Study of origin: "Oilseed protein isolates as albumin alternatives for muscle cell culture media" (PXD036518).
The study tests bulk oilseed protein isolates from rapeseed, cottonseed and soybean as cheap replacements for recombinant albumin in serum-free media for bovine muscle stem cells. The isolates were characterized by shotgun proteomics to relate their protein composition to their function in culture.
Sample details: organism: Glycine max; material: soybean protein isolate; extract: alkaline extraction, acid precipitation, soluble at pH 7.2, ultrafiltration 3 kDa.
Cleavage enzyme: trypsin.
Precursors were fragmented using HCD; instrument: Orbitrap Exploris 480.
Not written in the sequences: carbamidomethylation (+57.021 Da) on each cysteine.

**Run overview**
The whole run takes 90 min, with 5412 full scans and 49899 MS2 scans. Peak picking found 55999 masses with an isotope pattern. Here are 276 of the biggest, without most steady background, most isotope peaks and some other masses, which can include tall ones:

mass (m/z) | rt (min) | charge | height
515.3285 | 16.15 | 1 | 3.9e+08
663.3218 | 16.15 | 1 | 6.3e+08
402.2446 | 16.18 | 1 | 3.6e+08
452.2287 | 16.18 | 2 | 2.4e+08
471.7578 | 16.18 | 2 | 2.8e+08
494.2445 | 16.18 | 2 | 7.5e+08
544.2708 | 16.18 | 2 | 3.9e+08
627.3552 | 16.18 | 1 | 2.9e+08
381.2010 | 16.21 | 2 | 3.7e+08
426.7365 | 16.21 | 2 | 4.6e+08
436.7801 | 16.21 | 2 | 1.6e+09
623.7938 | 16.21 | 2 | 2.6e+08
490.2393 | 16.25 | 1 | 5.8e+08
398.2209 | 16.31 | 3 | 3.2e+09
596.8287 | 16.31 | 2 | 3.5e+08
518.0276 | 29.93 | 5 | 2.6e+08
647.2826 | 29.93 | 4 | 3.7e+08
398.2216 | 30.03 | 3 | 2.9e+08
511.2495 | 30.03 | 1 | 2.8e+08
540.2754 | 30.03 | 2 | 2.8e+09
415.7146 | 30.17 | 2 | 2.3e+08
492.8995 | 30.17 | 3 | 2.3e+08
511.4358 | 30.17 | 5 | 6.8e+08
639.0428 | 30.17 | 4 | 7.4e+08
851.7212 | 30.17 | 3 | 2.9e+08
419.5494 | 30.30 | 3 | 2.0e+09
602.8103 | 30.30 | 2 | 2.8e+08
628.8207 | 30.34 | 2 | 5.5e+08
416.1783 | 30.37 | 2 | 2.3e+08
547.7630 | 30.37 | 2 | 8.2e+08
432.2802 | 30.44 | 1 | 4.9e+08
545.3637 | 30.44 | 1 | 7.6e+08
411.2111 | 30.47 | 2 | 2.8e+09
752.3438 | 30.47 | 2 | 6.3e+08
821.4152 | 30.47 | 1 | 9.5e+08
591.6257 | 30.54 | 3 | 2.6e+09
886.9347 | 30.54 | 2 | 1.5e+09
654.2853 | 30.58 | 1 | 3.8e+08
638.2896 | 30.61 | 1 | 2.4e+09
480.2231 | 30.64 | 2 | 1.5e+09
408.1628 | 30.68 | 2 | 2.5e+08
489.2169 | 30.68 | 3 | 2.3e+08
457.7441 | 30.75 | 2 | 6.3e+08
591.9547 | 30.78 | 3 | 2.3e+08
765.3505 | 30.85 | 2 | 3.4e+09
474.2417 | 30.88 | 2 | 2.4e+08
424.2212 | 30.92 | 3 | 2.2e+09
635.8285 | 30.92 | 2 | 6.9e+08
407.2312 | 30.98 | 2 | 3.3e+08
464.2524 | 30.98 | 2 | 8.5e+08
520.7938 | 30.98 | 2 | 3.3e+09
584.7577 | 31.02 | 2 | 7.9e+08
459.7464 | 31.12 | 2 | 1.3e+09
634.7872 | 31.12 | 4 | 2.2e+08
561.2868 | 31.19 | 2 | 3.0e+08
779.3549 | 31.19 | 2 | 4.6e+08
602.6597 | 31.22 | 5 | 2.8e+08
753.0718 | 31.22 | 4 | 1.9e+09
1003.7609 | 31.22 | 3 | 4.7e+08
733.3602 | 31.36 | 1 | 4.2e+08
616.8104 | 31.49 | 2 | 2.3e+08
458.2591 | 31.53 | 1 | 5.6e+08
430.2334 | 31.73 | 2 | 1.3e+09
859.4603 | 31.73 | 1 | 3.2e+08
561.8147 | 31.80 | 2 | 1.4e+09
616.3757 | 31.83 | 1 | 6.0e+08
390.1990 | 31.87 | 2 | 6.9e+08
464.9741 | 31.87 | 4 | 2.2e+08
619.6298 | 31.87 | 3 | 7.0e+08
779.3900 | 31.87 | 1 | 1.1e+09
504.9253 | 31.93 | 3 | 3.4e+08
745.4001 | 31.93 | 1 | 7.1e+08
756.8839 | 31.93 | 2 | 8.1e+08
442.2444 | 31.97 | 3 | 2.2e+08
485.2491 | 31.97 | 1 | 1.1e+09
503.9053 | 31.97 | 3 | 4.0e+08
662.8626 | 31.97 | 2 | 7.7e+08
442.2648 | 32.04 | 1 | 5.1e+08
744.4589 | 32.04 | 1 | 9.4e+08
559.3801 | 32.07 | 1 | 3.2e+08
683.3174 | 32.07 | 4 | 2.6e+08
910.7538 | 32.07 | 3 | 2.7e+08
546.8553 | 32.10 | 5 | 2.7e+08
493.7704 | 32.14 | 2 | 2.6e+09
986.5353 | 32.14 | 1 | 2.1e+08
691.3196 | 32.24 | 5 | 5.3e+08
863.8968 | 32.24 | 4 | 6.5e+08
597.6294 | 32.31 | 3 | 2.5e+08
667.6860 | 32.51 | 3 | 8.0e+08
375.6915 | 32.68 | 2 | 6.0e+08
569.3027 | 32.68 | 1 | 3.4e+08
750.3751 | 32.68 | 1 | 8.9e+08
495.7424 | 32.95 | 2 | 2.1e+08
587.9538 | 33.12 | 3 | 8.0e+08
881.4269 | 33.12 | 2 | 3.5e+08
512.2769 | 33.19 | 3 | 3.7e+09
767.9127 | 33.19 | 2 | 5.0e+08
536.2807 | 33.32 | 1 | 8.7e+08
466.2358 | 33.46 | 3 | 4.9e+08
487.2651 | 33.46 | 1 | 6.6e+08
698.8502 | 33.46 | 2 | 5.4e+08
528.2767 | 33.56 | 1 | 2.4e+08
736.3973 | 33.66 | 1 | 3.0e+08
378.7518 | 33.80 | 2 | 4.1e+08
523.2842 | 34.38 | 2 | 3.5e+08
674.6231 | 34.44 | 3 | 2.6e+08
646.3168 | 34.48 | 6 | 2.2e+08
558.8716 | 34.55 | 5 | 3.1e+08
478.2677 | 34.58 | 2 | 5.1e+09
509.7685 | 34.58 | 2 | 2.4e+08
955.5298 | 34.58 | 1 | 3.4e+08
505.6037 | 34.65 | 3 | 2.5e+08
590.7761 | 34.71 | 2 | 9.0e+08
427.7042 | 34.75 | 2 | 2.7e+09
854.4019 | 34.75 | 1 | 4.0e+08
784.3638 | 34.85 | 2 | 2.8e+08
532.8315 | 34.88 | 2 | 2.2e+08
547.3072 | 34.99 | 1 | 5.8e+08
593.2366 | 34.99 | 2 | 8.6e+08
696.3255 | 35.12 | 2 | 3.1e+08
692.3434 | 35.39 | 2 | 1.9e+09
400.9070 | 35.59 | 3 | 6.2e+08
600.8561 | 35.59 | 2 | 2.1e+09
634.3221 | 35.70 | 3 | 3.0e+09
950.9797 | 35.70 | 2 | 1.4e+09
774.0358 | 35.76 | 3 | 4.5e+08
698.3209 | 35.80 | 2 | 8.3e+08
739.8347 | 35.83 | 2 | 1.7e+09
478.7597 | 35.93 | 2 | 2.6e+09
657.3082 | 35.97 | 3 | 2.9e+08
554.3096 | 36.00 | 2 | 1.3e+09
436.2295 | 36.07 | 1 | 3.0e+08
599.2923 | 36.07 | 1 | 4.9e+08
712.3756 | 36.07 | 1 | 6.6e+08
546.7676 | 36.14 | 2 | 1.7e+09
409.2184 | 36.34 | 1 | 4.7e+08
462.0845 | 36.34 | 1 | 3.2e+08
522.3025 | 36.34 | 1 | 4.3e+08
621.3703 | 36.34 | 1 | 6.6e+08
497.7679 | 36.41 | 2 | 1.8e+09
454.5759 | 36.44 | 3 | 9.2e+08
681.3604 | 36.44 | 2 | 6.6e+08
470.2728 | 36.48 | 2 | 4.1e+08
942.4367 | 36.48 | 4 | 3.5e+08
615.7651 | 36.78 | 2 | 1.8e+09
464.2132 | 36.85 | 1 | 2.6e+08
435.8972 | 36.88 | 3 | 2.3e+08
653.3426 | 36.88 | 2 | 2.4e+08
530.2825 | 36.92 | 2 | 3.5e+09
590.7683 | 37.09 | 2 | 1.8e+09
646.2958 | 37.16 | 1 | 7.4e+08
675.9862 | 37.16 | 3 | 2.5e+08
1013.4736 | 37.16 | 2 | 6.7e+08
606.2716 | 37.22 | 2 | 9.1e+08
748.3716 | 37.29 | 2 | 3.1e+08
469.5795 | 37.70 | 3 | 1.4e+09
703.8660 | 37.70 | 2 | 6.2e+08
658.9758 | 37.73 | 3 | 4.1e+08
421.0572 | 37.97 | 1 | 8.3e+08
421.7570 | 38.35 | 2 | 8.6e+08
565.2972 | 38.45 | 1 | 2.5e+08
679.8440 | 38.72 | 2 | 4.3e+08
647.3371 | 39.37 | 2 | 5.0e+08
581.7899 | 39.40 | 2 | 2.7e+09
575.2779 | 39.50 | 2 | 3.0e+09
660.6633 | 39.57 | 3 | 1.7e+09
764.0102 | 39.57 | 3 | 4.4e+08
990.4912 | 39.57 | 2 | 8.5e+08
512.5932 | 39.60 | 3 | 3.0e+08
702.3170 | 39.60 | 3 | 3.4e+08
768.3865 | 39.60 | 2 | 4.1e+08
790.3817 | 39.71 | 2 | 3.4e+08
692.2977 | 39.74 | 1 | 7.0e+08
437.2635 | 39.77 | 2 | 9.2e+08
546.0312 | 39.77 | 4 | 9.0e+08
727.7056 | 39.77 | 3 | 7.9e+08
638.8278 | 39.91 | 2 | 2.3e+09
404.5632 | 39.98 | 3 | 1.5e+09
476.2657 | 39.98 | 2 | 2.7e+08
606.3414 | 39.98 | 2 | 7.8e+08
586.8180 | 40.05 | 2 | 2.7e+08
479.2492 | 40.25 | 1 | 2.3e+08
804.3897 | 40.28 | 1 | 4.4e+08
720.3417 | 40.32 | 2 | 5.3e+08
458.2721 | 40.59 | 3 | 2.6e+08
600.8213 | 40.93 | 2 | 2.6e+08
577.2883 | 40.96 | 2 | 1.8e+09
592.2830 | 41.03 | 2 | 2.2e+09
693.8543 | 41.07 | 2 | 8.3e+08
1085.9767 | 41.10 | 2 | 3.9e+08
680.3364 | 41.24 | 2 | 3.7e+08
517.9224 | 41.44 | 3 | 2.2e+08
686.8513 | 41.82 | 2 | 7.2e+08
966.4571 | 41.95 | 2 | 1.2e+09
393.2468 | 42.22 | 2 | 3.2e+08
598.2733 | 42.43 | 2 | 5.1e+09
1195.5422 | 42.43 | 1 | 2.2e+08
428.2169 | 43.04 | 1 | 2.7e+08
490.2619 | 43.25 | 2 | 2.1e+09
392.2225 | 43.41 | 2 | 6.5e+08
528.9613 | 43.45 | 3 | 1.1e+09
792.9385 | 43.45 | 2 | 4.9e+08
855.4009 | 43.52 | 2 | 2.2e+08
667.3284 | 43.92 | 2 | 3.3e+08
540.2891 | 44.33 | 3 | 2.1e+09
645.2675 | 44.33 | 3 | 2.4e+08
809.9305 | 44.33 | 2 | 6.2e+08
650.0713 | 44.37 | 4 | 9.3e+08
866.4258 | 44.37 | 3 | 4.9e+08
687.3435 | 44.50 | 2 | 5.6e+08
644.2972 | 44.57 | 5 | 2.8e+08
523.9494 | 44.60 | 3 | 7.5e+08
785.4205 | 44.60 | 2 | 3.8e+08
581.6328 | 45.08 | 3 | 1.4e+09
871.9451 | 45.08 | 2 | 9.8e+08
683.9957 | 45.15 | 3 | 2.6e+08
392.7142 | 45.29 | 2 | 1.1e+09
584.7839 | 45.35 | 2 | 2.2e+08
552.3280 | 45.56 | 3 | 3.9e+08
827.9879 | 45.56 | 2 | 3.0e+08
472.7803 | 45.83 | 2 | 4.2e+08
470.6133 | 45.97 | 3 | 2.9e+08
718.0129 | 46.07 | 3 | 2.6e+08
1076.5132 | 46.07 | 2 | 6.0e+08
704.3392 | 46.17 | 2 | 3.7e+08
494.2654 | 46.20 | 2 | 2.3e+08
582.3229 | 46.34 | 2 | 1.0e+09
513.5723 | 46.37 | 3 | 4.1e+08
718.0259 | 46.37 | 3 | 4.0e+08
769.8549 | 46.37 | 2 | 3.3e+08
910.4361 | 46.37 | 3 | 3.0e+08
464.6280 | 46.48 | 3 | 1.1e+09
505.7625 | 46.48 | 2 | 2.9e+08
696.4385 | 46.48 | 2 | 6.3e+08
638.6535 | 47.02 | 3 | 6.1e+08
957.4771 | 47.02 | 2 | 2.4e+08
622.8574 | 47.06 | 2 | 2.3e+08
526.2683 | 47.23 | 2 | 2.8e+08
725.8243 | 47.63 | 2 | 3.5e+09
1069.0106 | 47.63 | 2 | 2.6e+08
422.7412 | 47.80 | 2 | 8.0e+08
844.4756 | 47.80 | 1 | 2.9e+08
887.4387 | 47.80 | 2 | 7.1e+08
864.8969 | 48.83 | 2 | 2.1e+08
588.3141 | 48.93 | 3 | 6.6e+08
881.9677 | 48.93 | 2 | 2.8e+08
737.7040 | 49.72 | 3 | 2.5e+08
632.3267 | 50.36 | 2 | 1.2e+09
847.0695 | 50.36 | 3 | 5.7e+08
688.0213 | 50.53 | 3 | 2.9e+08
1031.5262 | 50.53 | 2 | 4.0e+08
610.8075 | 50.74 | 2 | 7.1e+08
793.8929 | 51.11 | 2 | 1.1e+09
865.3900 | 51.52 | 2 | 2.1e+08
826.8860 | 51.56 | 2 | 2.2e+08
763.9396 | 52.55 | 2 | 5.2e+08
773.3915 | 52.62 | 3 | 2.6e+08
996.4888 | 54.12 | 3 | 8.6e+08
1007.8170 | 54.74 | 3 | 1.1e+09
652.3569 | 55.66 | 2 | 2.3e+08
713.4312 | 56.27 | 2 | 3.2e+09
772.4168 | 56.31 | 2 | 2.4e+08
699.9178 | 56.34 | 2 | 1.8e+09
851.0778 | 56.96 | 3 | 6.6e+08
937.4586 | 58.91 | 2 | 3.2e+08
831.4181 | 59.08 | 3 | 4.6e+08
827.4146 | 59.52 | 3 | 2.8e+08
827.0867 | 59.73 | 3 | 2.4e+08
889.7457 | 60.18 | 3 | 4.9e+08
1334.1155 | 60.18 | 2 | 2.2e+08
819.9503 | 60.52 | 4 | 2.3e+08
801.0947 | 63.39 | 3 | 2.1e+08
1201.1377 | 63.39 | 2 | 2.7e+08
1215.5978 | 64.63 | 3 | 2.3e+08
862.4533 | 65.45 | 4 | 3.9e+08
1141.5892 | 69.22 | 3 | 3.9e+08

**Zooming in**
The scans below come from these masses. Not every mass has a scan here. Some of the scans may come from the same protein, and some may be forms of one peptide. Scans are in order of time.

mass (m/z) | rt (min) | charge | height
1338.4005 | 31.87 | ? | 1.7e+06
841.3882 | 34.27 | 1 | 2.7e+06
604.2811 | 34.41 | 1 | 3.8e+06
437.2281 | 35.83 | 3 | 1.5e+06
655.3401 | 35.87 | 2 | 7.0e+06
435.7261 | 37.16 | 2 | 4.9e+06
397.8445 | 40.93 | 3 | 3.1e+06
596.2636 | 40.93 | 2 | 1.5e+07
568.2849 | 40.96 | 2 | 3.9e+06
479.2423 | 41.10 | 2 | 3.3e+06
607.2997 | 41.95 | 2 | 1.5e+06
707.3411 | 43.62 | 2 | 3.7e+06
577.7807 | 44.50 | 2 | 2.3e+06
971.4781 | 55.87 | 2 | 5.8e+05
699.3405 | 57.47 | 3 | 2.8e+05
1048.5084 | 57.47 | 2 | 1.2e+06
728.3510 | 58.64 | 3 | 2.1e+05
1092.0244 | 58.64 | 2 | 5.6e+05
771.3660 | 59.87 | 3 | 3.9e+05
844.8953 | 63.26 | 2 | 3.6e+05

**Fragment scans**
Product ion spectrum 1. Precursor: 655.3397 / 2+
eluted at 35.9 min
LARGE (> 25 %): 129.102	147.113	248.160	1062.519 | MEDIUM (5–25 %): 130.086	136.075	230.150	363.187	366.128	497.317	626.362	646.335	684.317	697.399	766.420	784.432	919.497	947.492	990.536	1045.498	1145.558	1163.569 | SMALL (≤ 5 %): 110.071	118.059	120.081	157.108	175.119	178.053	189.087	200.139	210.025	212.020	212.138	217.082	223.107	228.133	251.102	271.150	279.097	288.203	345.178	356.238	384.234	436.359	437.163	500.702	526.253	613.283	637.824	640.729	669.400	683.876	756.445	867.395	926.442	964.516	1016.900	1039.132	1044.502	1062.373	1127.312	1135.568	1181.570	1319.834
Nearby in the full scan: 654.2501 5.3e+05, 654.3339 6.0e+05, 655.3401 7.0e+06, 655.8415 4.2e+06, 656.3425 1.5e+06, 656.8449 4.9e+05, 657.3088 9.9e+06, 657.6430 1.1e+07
Peak assignments: 129.102 y1-H2O; 130.086 y1-NH3; 136.075 Y immonium; 147.113 y1; 189.087 DT-CO internal; 200.139 NI-CO internal; 217.082 DT internal; 223.107 SY-CO internal; 228.133 NI internal; 230.150 y2-H2O; 248.160 y2; 251.102 SY internal; 271.150 b2; 279.097 YD internal; 345.178 y3-H2O; 356.238 a3; 363.187 y3; 366.128 SYD internal; 384.234 b3; 437.163 ASYD internal; 497.317 b4; 526.253 y4; 613.283 y5; 626.362 b5; 646.335 prec-H2O++; 669.400 a6; 684.317 y6; 697.399 b6; 766.420 b7-H2O; 784.432 b7; 919.497 a8; 926.442 y8; 947.492 b8; 1044.502 b9-H2O; 1045.498 b9-NH3; 1062.519 b9; 1135.568 y10-H2O; 1145.558 b10-H2O; 1163.569 b10
Proposed peptides: {"RNILEASYDTK": 0.99}

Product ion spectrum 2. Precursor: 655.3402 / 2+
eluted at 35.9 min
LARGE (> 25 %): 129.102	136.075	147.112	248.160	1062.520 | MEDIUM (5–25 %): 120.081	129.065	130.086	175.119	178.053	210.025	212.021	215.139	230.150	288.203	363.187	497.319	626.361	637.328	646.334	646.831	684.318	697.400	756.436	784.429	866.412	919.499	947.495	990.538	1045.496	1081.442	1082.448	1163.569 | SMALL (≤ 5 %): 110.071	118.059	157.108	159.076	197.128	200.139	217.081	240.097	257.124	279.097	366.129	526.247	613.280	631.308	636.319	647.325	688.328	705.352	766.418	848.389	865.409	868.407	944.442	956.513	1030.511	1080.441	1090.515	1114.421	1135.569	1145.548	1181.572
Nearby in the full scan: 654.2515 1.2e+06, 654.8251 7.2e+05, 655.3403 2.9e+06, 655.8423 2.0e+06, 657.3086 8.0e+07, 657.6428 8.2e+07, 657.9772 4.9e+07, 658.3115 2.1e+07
The same precursor as scan 1 and at about the same time. Shared peaks include that scan's b9, b10, y1, y2, y3, y4, y5 and y6.
Peak assignments: 129.102 y1-H2O; 130.086 y1-NH3; 136.075 Y immonium; 147.112 y1; 159.076 AS internal; 217.081 DT internal; 230.150 y2-H2O; 248.160 y2; 279.097 YD internal; 363.187 y3; 366.129 SYD internal; 497.319 b4; 526.247 y4; 613.280 y5; 626.361 b5; 646.334 prec-H2O++; 646.831 prec-NH3++; 684.318 y6; 697.400 b6; 756.436 a7; 766.418 b7-H2O; 784.429 b7; 919.499 a8; 947.495 b8; 1045.496 b9-NH3; 1062.520 b9; 1135.569 y10-H2O; 1145.548 b10-H2O; 1163.569 b10
Proposed peptides: {"RNILEASYDTK": 0.99}

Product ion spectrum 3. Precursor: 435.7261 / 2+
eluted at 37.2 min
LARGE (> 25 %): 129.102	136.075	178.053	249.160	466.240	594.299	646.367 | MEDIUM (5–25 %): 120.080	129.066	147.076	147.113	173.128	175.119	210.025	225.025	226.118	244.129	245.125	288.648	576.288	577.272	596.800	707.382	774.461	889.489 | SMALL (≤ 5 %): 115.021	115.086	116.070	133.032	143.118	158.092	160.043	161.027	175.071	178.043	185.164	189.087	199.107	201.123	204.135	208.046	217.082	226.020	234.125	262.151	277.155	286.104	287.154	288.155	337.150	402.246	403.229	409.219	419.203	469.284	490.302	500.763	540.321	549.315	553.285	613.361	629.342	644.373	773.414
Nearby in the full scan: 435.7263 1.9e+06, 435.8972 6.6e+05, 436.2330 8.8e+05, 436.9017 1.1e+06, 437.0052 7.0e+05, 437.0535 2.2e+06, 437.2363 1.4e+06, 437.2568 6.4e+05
Peak assignments: 120.080 F immonium; 136.075 Y immonium; 158.092 y1-NH3; 175.119 y1; 245.125 y2-NH3; 249.160 a2; 262.151 y2; 277.155 b2; 288.648 y5-H2O++; 409.219 y3; 466.240 y4; 576.288 y5-H2O; 577.272 y5-NH3; 594.299 y5; 707.382 y6
Proposed peptides: {"YLQGFSR": 0.99}

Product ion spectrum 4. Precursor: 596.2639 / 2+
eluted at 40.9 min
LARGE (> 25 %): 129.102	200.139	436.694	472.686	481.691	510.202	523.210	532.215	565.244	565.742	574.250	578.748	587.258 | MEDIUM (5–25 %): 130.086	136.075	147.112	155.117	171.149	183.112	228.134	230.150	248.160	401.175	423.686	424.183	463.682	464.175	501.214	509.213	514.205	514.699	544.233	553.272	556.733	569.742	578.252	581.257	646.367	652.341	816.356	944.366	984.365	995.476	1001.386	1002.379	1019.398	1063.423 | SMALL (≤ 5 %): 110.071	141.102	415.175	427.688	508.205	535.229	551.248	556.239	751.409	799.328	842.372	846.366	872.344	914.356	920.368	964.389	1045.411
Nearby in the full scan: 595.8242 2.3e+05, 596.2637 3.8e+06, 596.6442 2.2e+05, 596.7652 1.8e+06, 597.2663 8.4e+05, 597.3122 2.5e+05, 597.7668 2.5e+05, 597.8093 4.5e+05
Peak assignments: 129.102 y1-H2O; 130.086 y1-NH3; 136.075 Y immonium; 147.112 y1; 200.139 a2; 228.134 b2; 230.150 y2-H2O; 248.160 y2; 508.205 b4; 587.258 prec-H2O++; 944.366 b8; 964.389 y8; 1045.411 b9
Proposed peptides: {"NILEASYDTK + a calcium ion in place of two protons (+37.947 Da) (site open)": 0.35}

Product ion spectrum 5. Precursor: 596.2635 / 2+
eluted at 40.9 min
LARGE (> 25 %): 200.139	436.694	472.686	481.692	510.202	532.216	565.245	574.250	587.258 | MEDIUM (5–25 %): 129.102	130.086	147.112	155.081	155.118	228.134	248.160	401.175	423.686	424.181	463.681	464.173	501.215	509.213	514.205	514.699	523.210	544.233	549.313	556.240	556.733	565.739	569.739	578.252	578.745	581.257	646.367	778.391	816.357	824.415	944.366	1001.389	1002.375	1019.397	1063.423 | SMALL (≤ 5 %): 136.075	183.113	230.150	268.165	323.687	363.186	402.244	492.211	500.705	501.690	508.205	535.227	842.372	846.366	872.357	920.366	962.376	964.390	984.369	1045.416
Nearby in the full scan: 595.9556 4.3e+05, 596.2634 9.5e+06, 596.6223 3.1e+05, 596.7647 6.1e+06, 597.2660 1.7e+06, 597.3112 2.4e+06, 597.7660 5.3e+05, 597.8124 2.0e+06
Relative to scan 1, the neutral mass is about 118.15 Da lighter. The peaks in common include scan 1's y1, y2 and y3. Shifted by that mass: scan 1's b5 to 508.205 (b4 here), b9 to 944.366 (b8 here), b10 to 1045.416 (b9 here).
Peak assignments: 129.102 y1-H2O; 130.086 y1-NH3; 136.075 Y immonium; 147.112 y1; 200.139 a2; 228.134 b2; 230.150 y2-H2O; 248.160 y2; 363.186 y3; 508.205 b4; 587.258 prec-H2O++; 944.366 b8; 964.390 y8; 1045.416 b9
Proposed peptides: {"NILEASYDTK plus a calcium ion in place of two protons (+37.947 Da), site not determined": 0.55}

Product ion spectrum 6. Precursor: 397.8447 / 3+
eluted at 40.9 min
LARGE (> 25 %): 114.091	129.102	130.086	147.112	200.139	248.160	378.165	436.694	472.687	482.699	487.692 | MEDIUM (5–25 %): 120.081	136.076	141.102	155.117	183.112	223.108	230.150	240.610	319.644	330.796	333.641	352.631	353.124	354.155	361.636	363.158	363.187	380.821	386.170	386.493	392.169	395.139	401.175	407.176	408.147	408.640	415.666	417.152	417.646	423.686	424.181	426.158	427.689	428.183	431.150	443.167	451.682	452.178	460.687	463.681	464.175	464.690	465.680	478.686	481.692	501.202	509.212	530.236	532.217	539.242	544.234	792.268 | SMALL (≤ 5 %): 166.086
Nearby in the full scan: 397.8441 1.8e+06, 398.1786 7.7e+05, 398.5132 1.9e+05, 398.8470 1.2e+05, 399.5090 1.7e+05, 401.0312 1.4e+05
Against scan 1, this peptide measures about 118.15 Da lighter. The peaks in common include that scan's y1, y2 and y3.
Peak assignments: 129.102 y1-H2O; 130.086 y1-NH3; 136.076 Y immonium; 147.112 y1; 200.139 a2; 230.150 y2-H2O; 248.160 y2; 363.187 y3; 392.169 prec-NH3+++; 417.152 y7-H2O++; 417.646 y7-NH3++; 426.158 y7++; 482.699 y8++; 530.236 y9-H2O++; 539.242 y9++
Proposed peptides: {"NILEASYDTK, carrying a calcium ion in place of two protons (+37.947 Da) at an undetermined site": 0.90}

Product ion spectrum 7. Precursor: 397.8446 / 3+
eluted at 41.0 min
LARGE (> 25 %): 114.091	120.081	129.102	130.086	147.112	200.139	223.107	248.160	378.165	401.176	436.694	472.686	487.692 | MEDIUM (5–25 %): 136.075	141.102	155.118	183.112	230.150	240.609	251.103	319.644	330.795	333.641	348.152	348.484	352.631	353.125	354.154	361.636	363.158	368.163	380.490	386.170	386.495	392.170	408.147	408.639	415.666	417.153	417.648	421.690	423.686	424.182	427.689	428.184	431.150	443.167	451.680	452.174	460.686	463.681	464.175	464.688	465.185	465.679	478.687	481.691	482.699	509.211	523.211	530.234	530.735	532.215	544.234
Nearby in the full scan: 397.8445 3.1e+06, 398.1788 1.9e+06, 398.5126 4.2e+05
Peak assignments: 129.102 y1-H2O; 130.086 y1-NH3; 136.075 Y immonium; 147.112 y1; 200.139 a2; 230.150 y2-H2O; 248.160 y2; 392.170 prec-NH3+++; 417.153 y7-H2O++; 417.648 y7-NH3++; 482.699 y8++; 530.234 y9-H2O++; 530.735 y9-NH3++
Proposed peptides: {"NILEASYDTK plus a calcium ion in place of two protons (+37.947 Da), site not determined": 0.25}

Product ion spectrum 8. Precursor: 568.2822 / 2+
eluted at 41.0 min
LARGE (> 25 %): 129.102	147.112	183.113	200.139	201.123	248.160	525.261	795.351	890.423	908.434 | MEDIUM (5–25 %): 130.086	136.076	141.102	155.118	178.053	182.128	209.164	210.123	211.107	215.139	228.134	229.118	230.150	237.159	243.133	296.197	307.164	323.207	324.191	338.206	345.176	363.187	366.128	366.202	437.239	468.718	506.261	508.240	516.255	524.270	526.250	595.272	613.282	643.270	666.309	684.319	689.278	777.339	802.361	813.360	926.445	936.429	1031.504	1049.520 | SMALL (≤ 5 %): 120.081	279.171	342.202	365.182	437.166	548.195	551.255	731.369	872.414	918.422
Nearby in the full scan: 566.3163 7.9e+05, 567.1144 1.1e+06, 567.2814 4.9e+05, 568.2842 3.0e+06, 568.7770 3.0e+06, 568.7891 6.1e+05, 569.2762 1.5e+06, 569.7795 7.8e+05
Compared with scan 6, this peptide measures about 55.96 Da lighter. Recurring here: that scan's y1, y2 and y3.
Peak assignments: 129.102 y1-H2O; 130.086 y1-NH3; 136.076 Y immonium; 147.112 y1; 200.139 a2; 210.123 b2-H2O; 211.107 b2-NH3; 228.134 b2; 230.150 y2-H2O; 248.160 y2; 323.207 b3-H2O; 324.191 b3-NH3; 338.206 ILE(-18.01) internal; 345.176 y3-H2O; 363.187 y3; 366.128 SYD internal; 437.166 ASYD internal; 506.261 b5-NH3; 508.240 y4-H2O; 526.250 y4; 595.272 y5-H2O; 613.282 y5; 666.309 y6-H2O; 684.319 y6; 777.339 y7-H2O; 795.351 y7; 890.423 y8-H2O; 908.434 y8
Proposed peptides: {"NILE(-18.01)ASYDTK": 0.80, "NILEAS(-18.01)YDTK": 0.05}

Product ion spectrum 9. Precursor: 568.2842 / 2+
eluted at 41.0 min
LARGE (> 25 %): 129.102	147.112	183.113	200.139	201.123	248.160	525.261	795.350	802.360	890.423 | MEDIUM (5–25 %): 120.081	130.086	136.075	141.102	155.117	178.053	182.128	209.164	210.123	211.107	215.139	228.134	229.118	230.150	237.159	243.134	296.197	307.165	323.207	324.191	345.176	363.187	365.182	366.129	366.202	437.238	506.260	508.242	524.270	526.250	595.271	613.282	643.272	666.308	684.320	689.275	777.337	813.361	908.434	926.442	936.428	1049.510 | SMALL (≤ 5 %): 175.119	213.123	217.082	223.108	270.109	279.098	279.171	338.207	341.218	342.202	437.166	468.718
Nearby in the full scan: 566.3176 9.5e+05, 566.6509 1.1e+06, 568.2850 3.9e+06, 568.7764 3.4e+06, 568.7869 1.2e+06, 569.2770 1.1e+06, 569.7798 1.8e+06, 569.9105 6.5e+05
Against scan 6, this peptide measures about 55.96 Da lighter. Recurring here: that scan's y1, y2 and y3.
Peak assignments: 129.102 y1-H2O; 130.086 y1-NH3; 136.075 Y immonium; 147.112 y1; 200.139 a2; 210.123 b2-H2O; 211.107 b2-NH3; 217.082 DT internal; 228.134 b2; 230.150 y2-H2O; 248.160 y2; 270.109 E(-18.01)AS internal; 279.098 YD internal; 323.207 b3-H2O; 324.191 b3-NH3; 338.207 ILE(-18.01) internal; 341.218 b3; 345.176 y3-H2O; 363.187 y3; 366.129 SYD internal; 437.166 ASYD internal; 506.260 b5-NH3; 508.242 y4-H2O; 526.250 y4; 595.271 y5-H2O; 613.282 y5; 666.308 y6-H2O; 684.320 y6; 777.337 y7-H2O; 795.350 y7; 890.423 y8-H2O; 908.434 y8
Proposed peptides: {"NILE(-18.01)ASYDTK": 0.85}

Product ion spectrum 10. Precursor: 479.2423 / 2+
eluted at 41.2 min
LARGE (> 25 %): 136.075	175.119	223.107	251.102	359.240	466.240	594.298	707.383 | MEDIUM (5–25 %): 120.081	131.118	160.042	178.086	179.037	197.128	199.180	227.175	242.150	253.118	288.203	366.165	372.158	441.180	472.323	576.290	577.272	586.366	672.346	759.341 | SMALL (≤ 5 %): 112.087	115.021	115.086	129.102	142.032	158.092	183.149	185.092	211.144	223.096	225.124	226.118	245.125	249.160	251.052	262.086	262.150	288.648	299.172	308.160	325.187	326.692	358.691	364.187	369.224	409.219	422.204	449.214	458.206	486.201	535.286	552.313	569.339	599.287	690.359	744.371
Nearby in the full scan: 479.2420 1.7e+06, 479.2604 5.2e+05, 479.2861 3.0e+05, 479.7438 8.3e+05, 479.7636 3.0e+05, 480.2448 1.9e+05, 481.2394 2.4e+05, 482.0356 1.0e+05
Against scan 3, the neutral mass is about 87.03 Da heavier. The peaks in common include scan 3's y1, y2, y3, y4, y5 and y6. Moved by the same mass: scan 3's b2 to 364.187 (b3 here).
Peak assignments: 112.087 R-NH3 immonium; 120.081 F immonium; 136.075 Y immonium; 158.092 y1-NH3; 175.119 y1; 223.107 a2; 242.150 LQ internal; 245.125 y2-NH3; 251.102 b2; 262.150 y2; 288.648 y5-H2O++; 299.172 LQG internal; 364.187 b3; 409.219 y3; 449.214 y4-NH3; 466.240 y4; 576.290 y5-H2O; 577.272 y5-NH3; 594.298 y5; 690.359 y6-NH3; 707.383 y6
Proposed peptides: {"SYLQGFSR": 0.99}

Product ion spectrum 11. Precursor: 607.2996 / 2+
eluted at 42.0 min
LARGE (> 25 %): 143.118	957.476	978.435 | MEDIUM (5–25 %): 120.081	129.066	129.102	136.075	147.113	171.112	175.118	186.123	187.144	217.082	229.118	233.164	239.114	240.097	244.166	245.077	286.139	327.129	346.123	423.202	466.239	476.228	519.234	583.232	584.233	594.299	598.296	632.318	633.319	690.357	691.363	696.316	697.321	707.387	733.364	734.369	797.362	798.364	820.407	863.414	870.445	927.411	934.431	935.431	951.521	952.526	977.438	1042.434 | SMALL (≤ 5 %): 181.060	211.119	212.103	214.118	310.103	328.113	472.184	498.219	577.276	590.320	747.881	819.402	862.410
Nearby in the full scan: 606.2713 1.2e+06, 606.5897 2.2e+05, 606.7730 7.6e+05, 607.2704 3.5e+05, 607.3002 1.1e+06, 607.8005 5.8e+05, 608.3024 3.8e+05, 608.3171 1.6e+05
Relative to scan 10, this peptide measures about 256.11 Da heavier. The peaks in common include that scan's y1, y4, y5 and y6.
Peak assignments: 120.081 F immonium; 136.075 Y immonium; 175.118 y1; 239.114 b2-H2O; 240.097 b2-NH3; 327.129 b3-NH3; 466.239 y4; 577.276 y5-NH3; 594.299 y5; 598.296 prec-H2O++; 690.357 y6-NH3; 707.387 y6; 870.445 y7; 934.431 b8-H2O; 935.431 b8-NH3; 957.476 y8
Proposed peptides: {"QQSYLQGFSR": 0.99}

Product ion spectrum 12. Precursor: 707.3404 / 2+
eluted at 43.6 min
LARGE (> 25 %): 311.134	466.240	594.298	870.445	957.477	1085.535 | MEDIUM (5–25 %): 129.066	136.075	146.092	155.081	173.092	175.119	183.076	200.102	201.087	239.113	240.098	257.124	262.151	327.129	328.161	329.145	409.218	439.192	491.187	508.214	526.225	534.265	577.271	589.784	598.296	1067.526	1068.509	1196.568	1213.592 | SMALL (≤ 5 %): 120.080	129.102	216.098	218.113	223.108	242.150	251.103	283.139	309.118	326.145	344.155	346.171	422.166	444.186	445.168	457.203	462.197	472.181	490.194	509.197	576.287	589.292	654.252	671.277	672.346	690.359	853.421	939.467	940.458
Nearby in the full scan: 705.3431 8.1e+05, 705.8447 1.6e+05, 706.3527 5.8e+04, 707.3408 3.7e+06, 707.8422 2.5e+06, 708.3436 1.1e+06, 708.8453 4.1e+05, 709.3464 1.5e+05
Compared with scan 11, this peptide measures about 200.08 Da heavier. Shared peaks include scan 11's y1, y4, y5, y7 and y8.
Peak assignments: 120.080 F immonium; 136.075 Y immonium; 173.092 a2; 175.119 y1; 183.076 b2-H2O; 200.102 AQ internal; 201.087 b2; 216.098 QS internal; 223.108 SY-CO internal; 242.150 LQ internal; 251.103 SY internal; 257.124 QQ internal; 262.151 y2; 311.134 b3-H2O; 326.145 QQS-H2O internal; 328.161 AQQ internal; 329.145 b3; 344.155 QQS internal; 409.218 y3; 439.192 b4-H2O; 457.203 b4; 466.240 y4; 526.225 b5-H2O; 534.265 y9-H2O++; 576.287 y5-H2O; 577.271 y5-NH3; 594.298 y5; 598.296 y10-H2O++; 690.359 y6-NH3; 853.421 y7-NH3; 870.445 y7; 939.467 y8-H2O; 940.458 y8-NH3; 957.477 y8; 1067.526 y9-H2O; 1068.509 y9-NH3; 1085.535 y9; 1196.568 y10-NH3; 1213.592 y10
Proposed peptides: {"EAQQSYLQGFSR": 0.99}

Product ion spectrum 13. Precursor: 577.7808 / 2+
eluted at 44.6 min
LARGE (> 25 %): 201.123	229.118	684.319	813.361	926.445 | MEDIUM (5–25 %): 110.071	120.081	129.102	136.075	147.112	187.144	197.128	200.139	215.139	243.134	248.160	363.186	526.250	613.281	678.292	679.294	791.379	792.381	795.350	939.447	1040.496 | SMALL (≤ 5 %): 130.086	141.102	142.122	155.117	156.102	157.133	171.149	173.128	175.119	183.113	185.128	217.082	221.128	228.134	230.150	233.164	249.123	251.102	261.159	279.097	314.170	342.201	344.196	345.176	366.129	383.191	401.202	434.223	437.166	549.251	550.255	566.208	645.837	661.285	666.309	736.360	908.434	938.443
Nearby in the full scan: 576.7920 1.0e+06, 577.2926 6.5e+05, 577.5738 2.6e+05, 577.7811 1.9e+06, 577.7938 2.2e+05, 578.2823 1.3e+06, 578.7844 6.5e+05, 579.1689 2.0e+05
Against scan 9, this peptide measures about 18.99 Da heavier. The peaks in common include that scan's y1, y2, y3, y4, y5 and y6.
Peak assignments: 129.102 y1-H2O; 130.086 y1-NH3; 136.075 Y immonium; 147.112 y1; 201.123 a2; 215.139 LE-CO internal; 217.082 DT internal; 229.118 b2; 230.150 y2-H2O; 243.134 LE internal; 248.160 y2; 251.102 SY internal; 279.097 YD internal; 314.170 LEA internal; 342.201 b3; 345.176 y3-H2O; 363.186 y3; 366.129 SYD internal; 401.202 LEAS internal; 437.166 ASYD internal; 526.250 y4; 613.281 y5; 666.309 y6-H2O; 684.319 y6; 792.381 b7; 795.350 y7-H2O; 813.361 y7; 908.434 y8-H2O; 926.445 y8
Proposed peptides: {"N(+0.98)ILEASYDTK": 0.95}

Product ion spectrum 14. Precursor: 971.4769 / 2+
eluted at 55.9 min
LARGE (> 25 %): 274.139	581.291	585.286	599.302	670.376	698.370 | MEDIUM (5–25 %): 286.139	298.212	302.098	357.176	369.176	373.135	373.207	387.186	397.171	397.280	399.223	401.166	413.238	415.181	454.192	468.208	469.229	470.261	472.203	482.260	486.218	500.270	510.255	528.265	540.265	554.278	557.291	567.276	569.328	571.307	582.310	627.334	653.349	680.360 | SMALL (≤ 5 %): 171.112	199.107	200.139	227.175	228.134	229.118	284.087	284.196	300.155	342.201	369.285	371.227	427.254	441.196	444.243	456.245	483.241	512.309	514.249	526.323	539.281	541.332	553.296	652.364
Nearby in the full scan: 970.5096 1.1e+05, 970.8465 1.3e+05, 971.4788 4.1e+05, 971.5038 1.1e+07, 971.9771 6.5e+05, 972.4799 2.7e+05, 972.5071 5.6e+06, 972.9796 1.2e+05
Peak assignments: none
Proposed peptides: none found

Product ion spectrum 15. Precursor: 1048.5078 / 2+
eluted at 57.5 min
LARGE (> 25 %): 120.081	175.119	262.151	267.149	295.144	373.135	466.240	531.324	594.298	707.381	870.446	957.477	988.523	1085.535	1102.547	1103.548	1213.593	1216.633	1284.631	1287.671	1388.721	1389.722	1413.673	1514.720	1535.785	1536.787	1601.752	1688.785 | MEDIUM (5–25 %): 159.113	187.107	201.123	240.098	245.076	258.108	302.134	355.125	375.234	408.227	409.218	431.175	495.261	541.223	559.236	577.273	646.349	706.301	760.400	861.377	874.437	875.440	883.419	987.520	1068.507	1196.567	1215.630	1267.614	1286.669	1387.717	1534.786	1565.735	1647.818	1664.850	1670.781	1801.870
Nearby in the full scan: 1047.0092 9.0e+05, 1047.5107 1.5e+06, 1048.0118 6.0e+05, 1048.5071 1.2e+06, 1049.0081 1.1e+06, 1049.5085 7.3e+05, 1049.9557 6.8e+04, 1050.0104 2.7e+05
Compared with scan 12, the neutral mass is about 682.33 Da heavier. Shared peaks include scan 12's y2, y3, y4, y5, y7, y8, y9 and y10. Shifted by that mass: scan 12's b2 to 883.419 (b8 here).
Peak assignments: 120.081 F immonium; 175.119 y1; 201.123 LS internal; 262.151 y2; 267.149 a2; 295.144 b2; 302.134 TEA internal; 408.227 b3; 409.218 y3; 466.240 y4; 495.261 b4; 577.273 y5-NH3; 594.298 y5; 707.381 y6; 870.446 y7; 883.419 b8; 957.477 y8; 1068.507 y9-NH3; 1085.535 y9; 1196.567 y10-NH3; 1213.593 y10; 1267.614 y11-NH3; 1284.631 y11; 1413.673 y12; 1514.720 y13; 1601.752 y14; 1670.781 b15-NH3; 1688.785 y15; 1801.870 y16
Proposed peptides: {"FFLSSTEAQQSYLQGFSR": 0.99}

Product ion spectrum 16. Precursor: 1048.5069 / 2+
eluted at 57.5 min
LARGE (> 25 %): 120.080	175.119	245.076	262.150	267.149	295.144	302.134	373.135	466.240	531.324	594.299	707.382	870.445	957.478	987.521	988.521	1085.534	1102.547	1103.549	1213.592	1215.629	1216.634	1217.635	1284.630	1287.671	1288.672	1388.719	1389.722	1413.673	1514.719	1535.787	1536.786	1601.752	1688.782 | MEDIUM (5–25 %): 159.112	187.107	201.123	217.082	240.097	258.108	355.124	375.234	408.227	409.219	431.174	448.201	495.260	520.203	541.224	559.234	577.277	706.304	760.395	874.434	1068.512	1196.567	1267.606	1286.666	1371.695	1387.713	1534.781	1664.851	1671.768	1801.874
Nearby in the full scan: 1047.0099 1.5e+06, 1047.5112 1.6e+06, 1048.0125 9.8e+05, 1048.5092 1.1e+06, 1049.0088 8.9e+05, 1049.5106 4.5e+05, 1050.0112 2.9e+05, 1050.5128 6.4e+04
The same precursor as scan 15 and at about the same time. The peaks in common include that scan's y9, y10, y11, y12, y13, y14, y15 and y16.
Peak assignments: 120.080 F immonium; 175.119 y1; 201.123 LS internal; 262.150 y2; 267.149 a2; 295.144 b2; 302.134 TEA internal; 408.227 b3; 409.219 y3; 466.240 y4; 495.260 b4; 577.277 y5-NH3; 594.299 y5; 707.382 y6; 870.445 y7; 957.478 y8; 1068.512 y9-NH3; 1085.534 y9; 1196.567 y10-NH3; 1213.592 y10; 1267.606 y11-NH3; 1284.630 y11; 1413.673 y12; 1514.719 y13; 1601.752 y14; 1671.768 y15-NH3; 1688.782 y15; 1801.874 y16
Proposed peptides: {"FFLSSTEAQQSYLQGFSR": 0.99}

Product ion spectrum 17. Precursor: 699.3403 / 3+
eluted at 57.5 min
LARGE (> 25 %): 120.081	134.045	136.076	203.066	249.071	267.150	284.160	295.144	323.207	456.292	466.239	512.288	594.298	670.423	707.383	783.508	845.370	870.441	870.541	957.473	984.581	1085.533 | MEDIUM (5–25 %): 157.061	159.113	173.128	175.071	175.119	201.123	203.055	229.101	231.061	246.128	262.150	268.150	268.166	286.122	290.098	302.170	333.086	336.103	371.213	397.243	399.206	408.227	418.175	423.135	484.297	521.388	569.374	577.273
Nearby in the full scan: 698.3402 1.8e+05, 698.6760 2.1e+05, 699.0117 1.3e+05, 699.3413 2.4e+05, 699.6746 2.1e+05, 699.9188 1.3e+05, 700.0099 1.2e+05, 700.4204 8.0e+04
The same neutral mass as scan 16, at another charge and at about the same time. Shared peaks include that scan's y1, y2, y4, y5, y6, y7, y8 and y9.
Peak assignments: 120.081 F immonium; 136.076 Y immonium; 175.119 y1; 262.150 y2; 267.150 a2; 295.144 b2; 408.227 b3; 466.239 y4; 577.273 y5-NH3; 594.298 y5; 707.383 y6; 870.441 y7; 957.473 y8; 1085.533 y9
Proposed peptides: {"FFLSSTEAQQSYLQGFSR": 0.99}

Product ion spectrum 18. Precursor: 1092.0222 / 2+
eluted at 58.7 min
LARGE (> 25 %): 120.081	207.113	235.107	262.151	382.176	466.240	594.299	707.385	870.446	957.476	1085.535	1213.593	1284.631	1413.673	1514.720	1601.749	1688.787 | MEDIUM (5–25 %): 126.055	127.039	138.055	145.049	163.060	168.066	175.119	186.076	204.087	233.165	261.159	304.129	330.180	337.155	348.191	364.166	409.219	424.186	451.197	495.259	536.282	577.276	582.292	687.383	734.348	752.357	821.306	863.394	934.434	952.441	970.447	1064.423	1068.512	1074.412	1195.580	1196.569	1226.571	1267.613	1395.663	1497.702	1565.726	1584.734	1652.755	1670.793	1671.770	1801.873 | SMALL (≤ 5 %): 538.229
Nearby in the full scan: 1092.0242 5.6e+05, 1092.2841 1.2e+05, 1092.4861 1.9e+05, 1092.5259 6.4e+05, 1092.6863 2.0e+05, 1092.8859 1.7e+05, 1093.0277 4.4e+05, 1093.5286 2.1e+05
Compared with scan 15, the neutral mass is about 87.03 Da heavier. Recurring here: that scan's y9, y10, y11, y12, y13, y14, y15 and y16. Moved by the same mass: scan 15's b2 to 382.176 (b3 here), b3 to 495.259 (b4 here), b4 to 582.292 (b5 here), b8 to 970.447 (b9 here).
Peak assignments: 120.081 F immonium; 175.119 y1; 207.113 a2; 233.165 FL-CO internal; 235.107 b2; 261.159 FL internal; 262.151 y2; 330.180 FLS-H2O internal; 348.191 FLS internal; 364.166 b3-H2O; 382.176 b3; 409.219 y3; 466.240 y4; 495.259 b4; 577.276 y5-NH3; 582.292 b5; 594.299 y5; 707.385 y6; 752.357 b7-H2O; 870.446 y7; 952.441 b9-H2O; 957.476 y8; 970.447 b9; 1068.512 y9-NH3; 1085.535 y9; 1195.580 y10-H2O; 1196.569 y10-NH3; 1213.593 y10; 1226.571 b11; 1267.613 y11-NH3; 1284.631 y11; 1395.663 y12-H2O; 1413.673 y12; 1497.702 y13-NH3; 1514.720 y13; 1584.734 y14-NH3; 1601.749 y14; 1671.770 y15-NH3; 1688.787 y15; 1801.873 y16
Proposed peptides: {"SFFLSSTEAQQSYLQGFSR": 0.99}

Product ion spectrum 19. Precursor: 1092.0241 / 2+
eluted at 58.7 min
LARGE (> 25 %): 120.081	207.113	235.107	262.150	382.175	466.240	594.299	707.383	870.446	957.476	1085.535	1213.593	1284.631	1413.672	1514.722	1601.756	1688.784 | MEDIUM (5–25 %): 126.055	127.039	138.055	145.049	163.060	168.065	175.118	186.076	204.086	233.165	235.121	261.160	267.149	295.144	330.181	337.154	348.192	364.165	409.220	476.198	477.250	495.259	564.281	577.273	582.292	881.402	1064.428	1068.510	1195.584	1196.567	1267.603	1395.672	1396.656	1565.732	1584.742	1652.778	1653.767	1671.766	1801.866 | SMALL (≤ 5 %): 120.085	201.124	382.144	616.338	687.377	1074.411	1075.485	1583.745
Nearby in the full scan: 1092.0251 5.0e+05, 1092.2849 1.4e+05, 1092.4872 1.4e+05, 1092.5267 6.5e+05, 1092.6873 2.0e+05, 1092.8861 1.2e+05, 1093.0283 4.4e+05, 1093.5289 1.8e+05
The same precursor as scan 18 and at about the same time. Shared peaks include that scan's y9, y10, y11, y12, y13, y14, y15 and y16.
Peak assignments: 120.081 F immonium; 175.118 y1; 201.124 LS internal; 207.113 a2; 233.165 FL-CO internal; 235.107 b2; 261.160 FL internal; 262.150 y2; 267.149 FF-CO internal; 295.144 FF internal; 330.181 FLS-H2O internal; 348.192 FLS internal; 364.165 b3-H2O; 382.175 b3; 409.220 y3; 466.240 y4; 477.250 b4-H2O; 495.259 b4; 564.281 b5-H2O; 577.273 y5-NH3; 582.292 b5; 594.299 y5; 707.383 y6; 870.446 y7; 881.402 b8-H2O; 957.476 y8; 1068.510 y9-NH3; 1085.535 y9; 1195.584 y10-H2O; 1196.567 y10-NH3; 1213.593 y10; 1267.603 y11-NH3; 1284.631 y11; 1395.672 y12-H2O; 1396.656 y12-NH3; 1413.672 y12; 1514.722 y13; 1583.745 y14-H2O; 1584.742 y14-H2O iso1; 1601.756 y14; 1671.766 y15-NH3; 1688.784 y15; 1801.866 y16
Proposed peptides: {"SFFLSSTEAQQSYLQGFSR": 0.99}

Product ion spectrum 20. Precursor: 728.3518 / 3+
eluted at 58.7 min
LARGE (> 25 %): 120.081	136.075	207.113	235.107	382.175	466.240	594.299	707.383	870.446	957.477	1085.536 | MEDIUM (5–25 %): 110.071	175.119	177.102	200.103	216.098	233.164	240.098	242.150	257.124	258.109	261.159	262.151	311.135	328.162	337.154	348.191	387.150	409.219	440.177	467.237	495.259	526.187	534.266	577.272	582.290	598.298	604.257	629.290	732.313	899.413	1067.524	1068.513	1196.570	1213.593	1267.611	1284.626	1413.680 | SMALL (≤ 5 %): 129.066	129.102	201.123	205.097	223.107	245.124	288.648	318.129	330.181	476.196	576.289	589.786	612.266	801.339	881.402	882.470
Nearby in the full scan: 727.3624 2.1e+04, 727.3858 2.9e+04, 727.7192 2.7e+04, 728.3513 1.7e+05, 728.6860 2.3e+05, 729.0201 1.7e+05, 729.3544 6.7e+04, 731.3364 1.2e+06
The same neutral mass as scan 19, in a different charge state and at about the same time. Shared peaks include scan 19's y5, y6, y7, y8, y9, y10, y11 and y12.
Peak assignments: 120.081 F immonium; 136.075 Y immonium; 175.119 y1; 177.102 GF-CO internal; 200.103 AQ internal; 201.123 LS internal; 205.097 GF internal; 207.113 a2; 216.098 QS internal; 233.164 FL-CO internal; 235.107 b2; 242.150 LQ internal; 245.124 y2-NH3; 257.124 QQ internal; 261.159 FL internal; 262.151 y2; 288.648 y5-H2O++; 318.129 STE internal; 328.162 AQQ internal; 330.181 FLS-H2O internal; 348.191 FLS internal; 382.175 b3; 409.219 y3; 466.240 y4; 495.259 b4; 534.266 y9-H2O++; 576.289 y5-H2O; 577.272 y5-NH3; 582.290 b5; 594.299 y5; 598.298 y10-H2O++; 707.383 y6; 870.446 y7; 881.402 b8-H2O; 899.413 b8; 957.477 y8; 1067.524 y9-H2O; 1068.513 y9-NH3; 1085.536 y9; 1196.570 y10-NH3; 1213.593 y10; 1267.611 y11-NH3; 1284.626 y11; 1413.680 y12
Proposed peptides: {"SFFLSSTEAQQSYLQGFSR": 0.99}

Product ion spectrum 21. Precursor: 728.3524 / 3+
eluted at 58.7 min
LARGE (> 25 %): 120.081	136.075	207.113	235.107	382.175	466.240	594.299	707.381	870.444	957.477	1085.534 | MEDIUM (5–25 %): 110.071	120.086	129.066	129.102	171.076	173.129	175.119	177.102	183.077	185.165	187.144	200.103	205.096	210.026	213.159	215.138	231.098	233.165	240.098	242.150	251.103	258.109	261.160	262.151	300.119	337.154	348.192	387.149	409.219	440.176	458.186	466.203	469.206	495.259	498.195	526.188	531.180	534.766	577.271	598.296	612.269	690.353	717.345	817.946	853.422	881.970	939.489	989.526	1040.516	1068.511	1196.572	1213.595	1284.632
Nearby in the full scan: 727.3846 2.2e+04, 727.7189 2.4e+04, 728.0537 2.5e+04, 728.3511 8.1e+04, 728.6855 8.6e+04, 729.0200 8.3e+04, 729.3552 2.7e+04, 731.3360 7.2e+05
The same neutral mass as scan 19, at another charge and at about the same time. Shared peaks include scan 19's y4, y5, y6, y7, y8, y9, y10 and y11.
Peak assignments: 120.081 F immonium; 136.075 Y immonium; 175.119 y1; 177.102 GF-CO internal; 200.103 AQ internal; 205.096 GF internal; 207.113 a2; 231.098 TE internal; 233.165 FL-CO internal; 235.107 b2; 242.150 LQ internal; 251.103 SY internal; 261.160 FL internal; 262.151 y2; 348.192 FLS internal; 382.175 b3; 409.219 y3; 466.240 y4; 495.259 b4; 577.271 y5-NH3; 594.299 y5; 598.296 y10-H2O++; 690.353 y6-NH3; 707.381 y6; 853.422 y7-NH3; 870.444 y7; 957.477 y8; 1068.511 y9-NH3; 1085.534 y9; 1196.572 y10-NH3; 1213.595 y10; 1284.632 y11
Proposed peptides: {"SFFLSSTEAQQSYLQGFSR": 0.99}

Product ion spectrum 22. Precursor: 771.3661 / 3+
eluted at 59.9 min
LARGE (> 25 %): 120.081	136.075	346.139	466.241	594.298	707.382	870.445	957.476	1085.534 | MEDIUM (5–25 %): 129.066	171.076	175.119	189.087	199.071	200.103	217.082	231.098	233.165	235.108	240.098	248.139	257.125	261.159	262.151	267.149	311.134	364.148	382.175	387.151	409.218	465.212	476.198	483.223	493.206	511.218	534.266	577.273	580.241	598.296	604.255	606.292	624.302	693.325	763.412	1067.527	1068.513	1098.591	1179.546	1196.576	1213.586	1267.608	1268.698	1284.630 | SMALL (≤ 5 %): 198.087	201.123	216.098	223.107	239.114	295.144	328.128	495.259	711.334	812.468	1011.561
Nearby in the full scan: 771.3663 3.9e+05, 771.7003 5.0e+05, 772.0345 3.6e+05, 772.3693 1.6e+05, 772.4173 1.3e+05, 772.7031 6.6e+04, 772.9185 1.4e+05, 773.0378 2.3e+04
Relative to scan 21, the neutral mass is about 129.04 Da heavier. Shared peaks include that scan's y4, y5, y6, y7, y8, y9, y10 and y11. Shifted by that mass: scan 21's b2 to 364.148 (b3 here), b3 to 511.218 (b4 here), b4 to 624.302 (b5 here).
Peak assignments: 120.081 F immonium; 136.075 Y immonium; 175.119 y1; 189.087 a2; 198.087 QS-H2O internal; 199.071 b2-H2O; 200.103 AQ internal; 201.123 LS internal; 216.098 QS internal; 217.082 b2; 231.098 TE internal; 233.165 FL-CO internal; 235.108 SF internal; 257.125 QQ internal; 261.159 FL internal; 262.151 y2; 267.149 FF-CO internal; 295.144 FF internal; 346.139 b3-H2O; 364.148 b3; 382.175 SFF internal; 409.218 y3; 466.241 y4; 483.223 a4; 493.206 b4-H2O; 495.259 SFFL internal; 511.218 b4; 534.266 y9-H2O++; 577.273 y5-NH3; 594.298 y5; 598.296 y10-H2O++; 606.292 b5-H2O; 624.302 b5; 693.325 b6-H2O; 707.382 y6; 711.334 b6; 870.445 y7; 957.476 y8; 1067.527 y9-H2O; 1068.513 y9-NH3; 1085.534 y9; 1196.576 y10-NH3; 1213.586 y10; 1267.608 y11-NH3; 1284.630 y11
Proposed peptides: {"ESFFLSSTEAQQSYLQGFSR": 0.99}

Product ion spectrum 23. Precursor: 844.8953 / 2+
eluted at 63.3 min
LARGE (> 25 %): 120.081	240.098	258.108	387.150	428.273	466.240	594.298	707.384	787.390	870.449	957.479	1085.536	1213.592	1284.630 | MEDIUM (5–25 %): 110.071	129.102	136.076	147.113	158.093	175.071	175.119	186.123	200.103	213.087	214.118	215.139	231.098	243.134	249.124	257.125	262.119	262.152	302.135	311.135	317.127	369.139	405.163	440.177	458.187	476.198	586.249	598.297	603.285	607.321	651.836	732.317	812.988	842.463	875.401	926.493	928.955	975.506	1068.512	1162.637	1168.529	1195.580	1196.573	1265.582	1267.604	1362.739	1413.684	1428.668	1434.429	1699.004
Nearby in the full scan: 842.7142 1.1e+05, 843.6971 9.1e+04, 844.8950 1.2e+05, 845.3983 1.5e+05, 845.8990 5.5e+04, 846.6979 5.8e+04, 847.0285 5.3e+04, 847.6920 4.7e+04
Relative to scan 12, the neutral mass is about 275.11 Da heavier. Shared peaks include scan 12's y1, y2, y4, y5, y7, y8, y9 and y10. Shifted by that mass: scan 12's b2 to 476.198 (b5 here), b4 to 732.317 (b7 here).
Peak assignments: 120.081 F immonium; 136.076 Y immonium; 158.093 y1-NH3; 175.071 b2; 175.119 y1; 200.103 AQ internal; 213.087 TE-H2O internal; 231.098 TE internal; 257.125 QQ internal; 258.108 b3-H2O; 262.152 y2; 302.135 TEA internal; 387.150 b4-H2O; 405.163 b4; 458.187 b5-H2O; 466.240 y4; 476.198 b5; 586.249 b6-H2O; 594.298 y5; 598.297 y10-H2O++; 707.384 y6; 732.317 b7; 870.449 y7; 957.479 y8; 1068.512 y9-NH3; 1085.536 y9; 1195.580 y10-H2O; 1196.573 y10-NH3; 1213.592 y10; 1267.604 y11-NH3; 1284.630 y11; 1413.684 y12
Proposed peptides: {"SSTEAQQSYLQGFSR": 0.99}

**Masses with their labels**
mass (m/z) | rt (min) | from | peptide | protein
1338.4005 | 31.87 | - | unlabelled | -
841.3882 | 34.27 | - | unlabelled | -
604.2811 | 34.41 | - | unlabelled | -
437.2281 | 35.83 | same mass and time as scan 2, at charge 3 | RNILEASYDTK | CG-3
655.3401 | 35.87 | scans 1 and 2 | RNILEASYDTK | CG-3
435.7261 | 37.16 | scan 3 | YLQGFSR | CG-3
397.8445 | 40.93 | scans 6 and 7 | NILEASYDTK + a calcium ion in place of two protons (+37.947 Da) (site open) | CG-3 (or a close relative)
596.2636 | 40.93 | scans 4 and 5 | NILEASYDTK with a calcium ion in place of two protons (+37.947 Da) (unlocalised) (uncertain) | CG-3 (or a close relative), if the peptide is right
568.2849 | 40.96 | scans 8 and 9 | NILE(-18.01)ASYDTK | CG-3 (or a close relative)
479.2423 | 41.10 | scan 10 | SYLQGFSR | CG-3
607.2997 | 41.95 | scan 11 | QQSYLQGFSR | CG-3
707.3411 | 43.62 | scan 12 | EAQQSYLQGFSR | CG-3
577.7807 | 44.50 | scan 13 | N(+0.98)ILEASYDTK | CG-3 (or a close relative)
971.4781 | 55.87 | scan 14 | unlabelled | -
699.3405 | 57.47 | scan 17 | FFLSSTEAQQSYLQGFSR | CG-3
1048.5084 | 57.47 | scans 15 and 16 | FFLSSTEAQQSYLQGFSR | CG-3
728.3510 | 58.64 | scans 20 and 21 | SFFLSSTEAQQSYLQGFSR | CG-3
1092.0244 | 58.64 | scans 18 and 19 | SFFLSSTEAQQSYLQGFSR | CG-3
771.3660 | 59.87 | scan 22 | ESFFLSSTEAQQSYLQGFSR | CG-3
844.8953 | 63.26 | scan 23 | SSTEAQQSYLQGFSR | CG-3

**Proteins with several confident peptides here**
- Scans 1, 2, 3, 6, 8, 9, 10, 11, 12, 13, 15, 16, 17, 18, 19, 20, 21, 22 and 23: 10 peptides of Beta-conglycinin alpha subunit 1 (CG-3, P0DO16). These scans cover residues 320-349 of its 605 residues. 1 of the peptides could also come from a close relative. Scans 4, 5 and 7 may belong here too.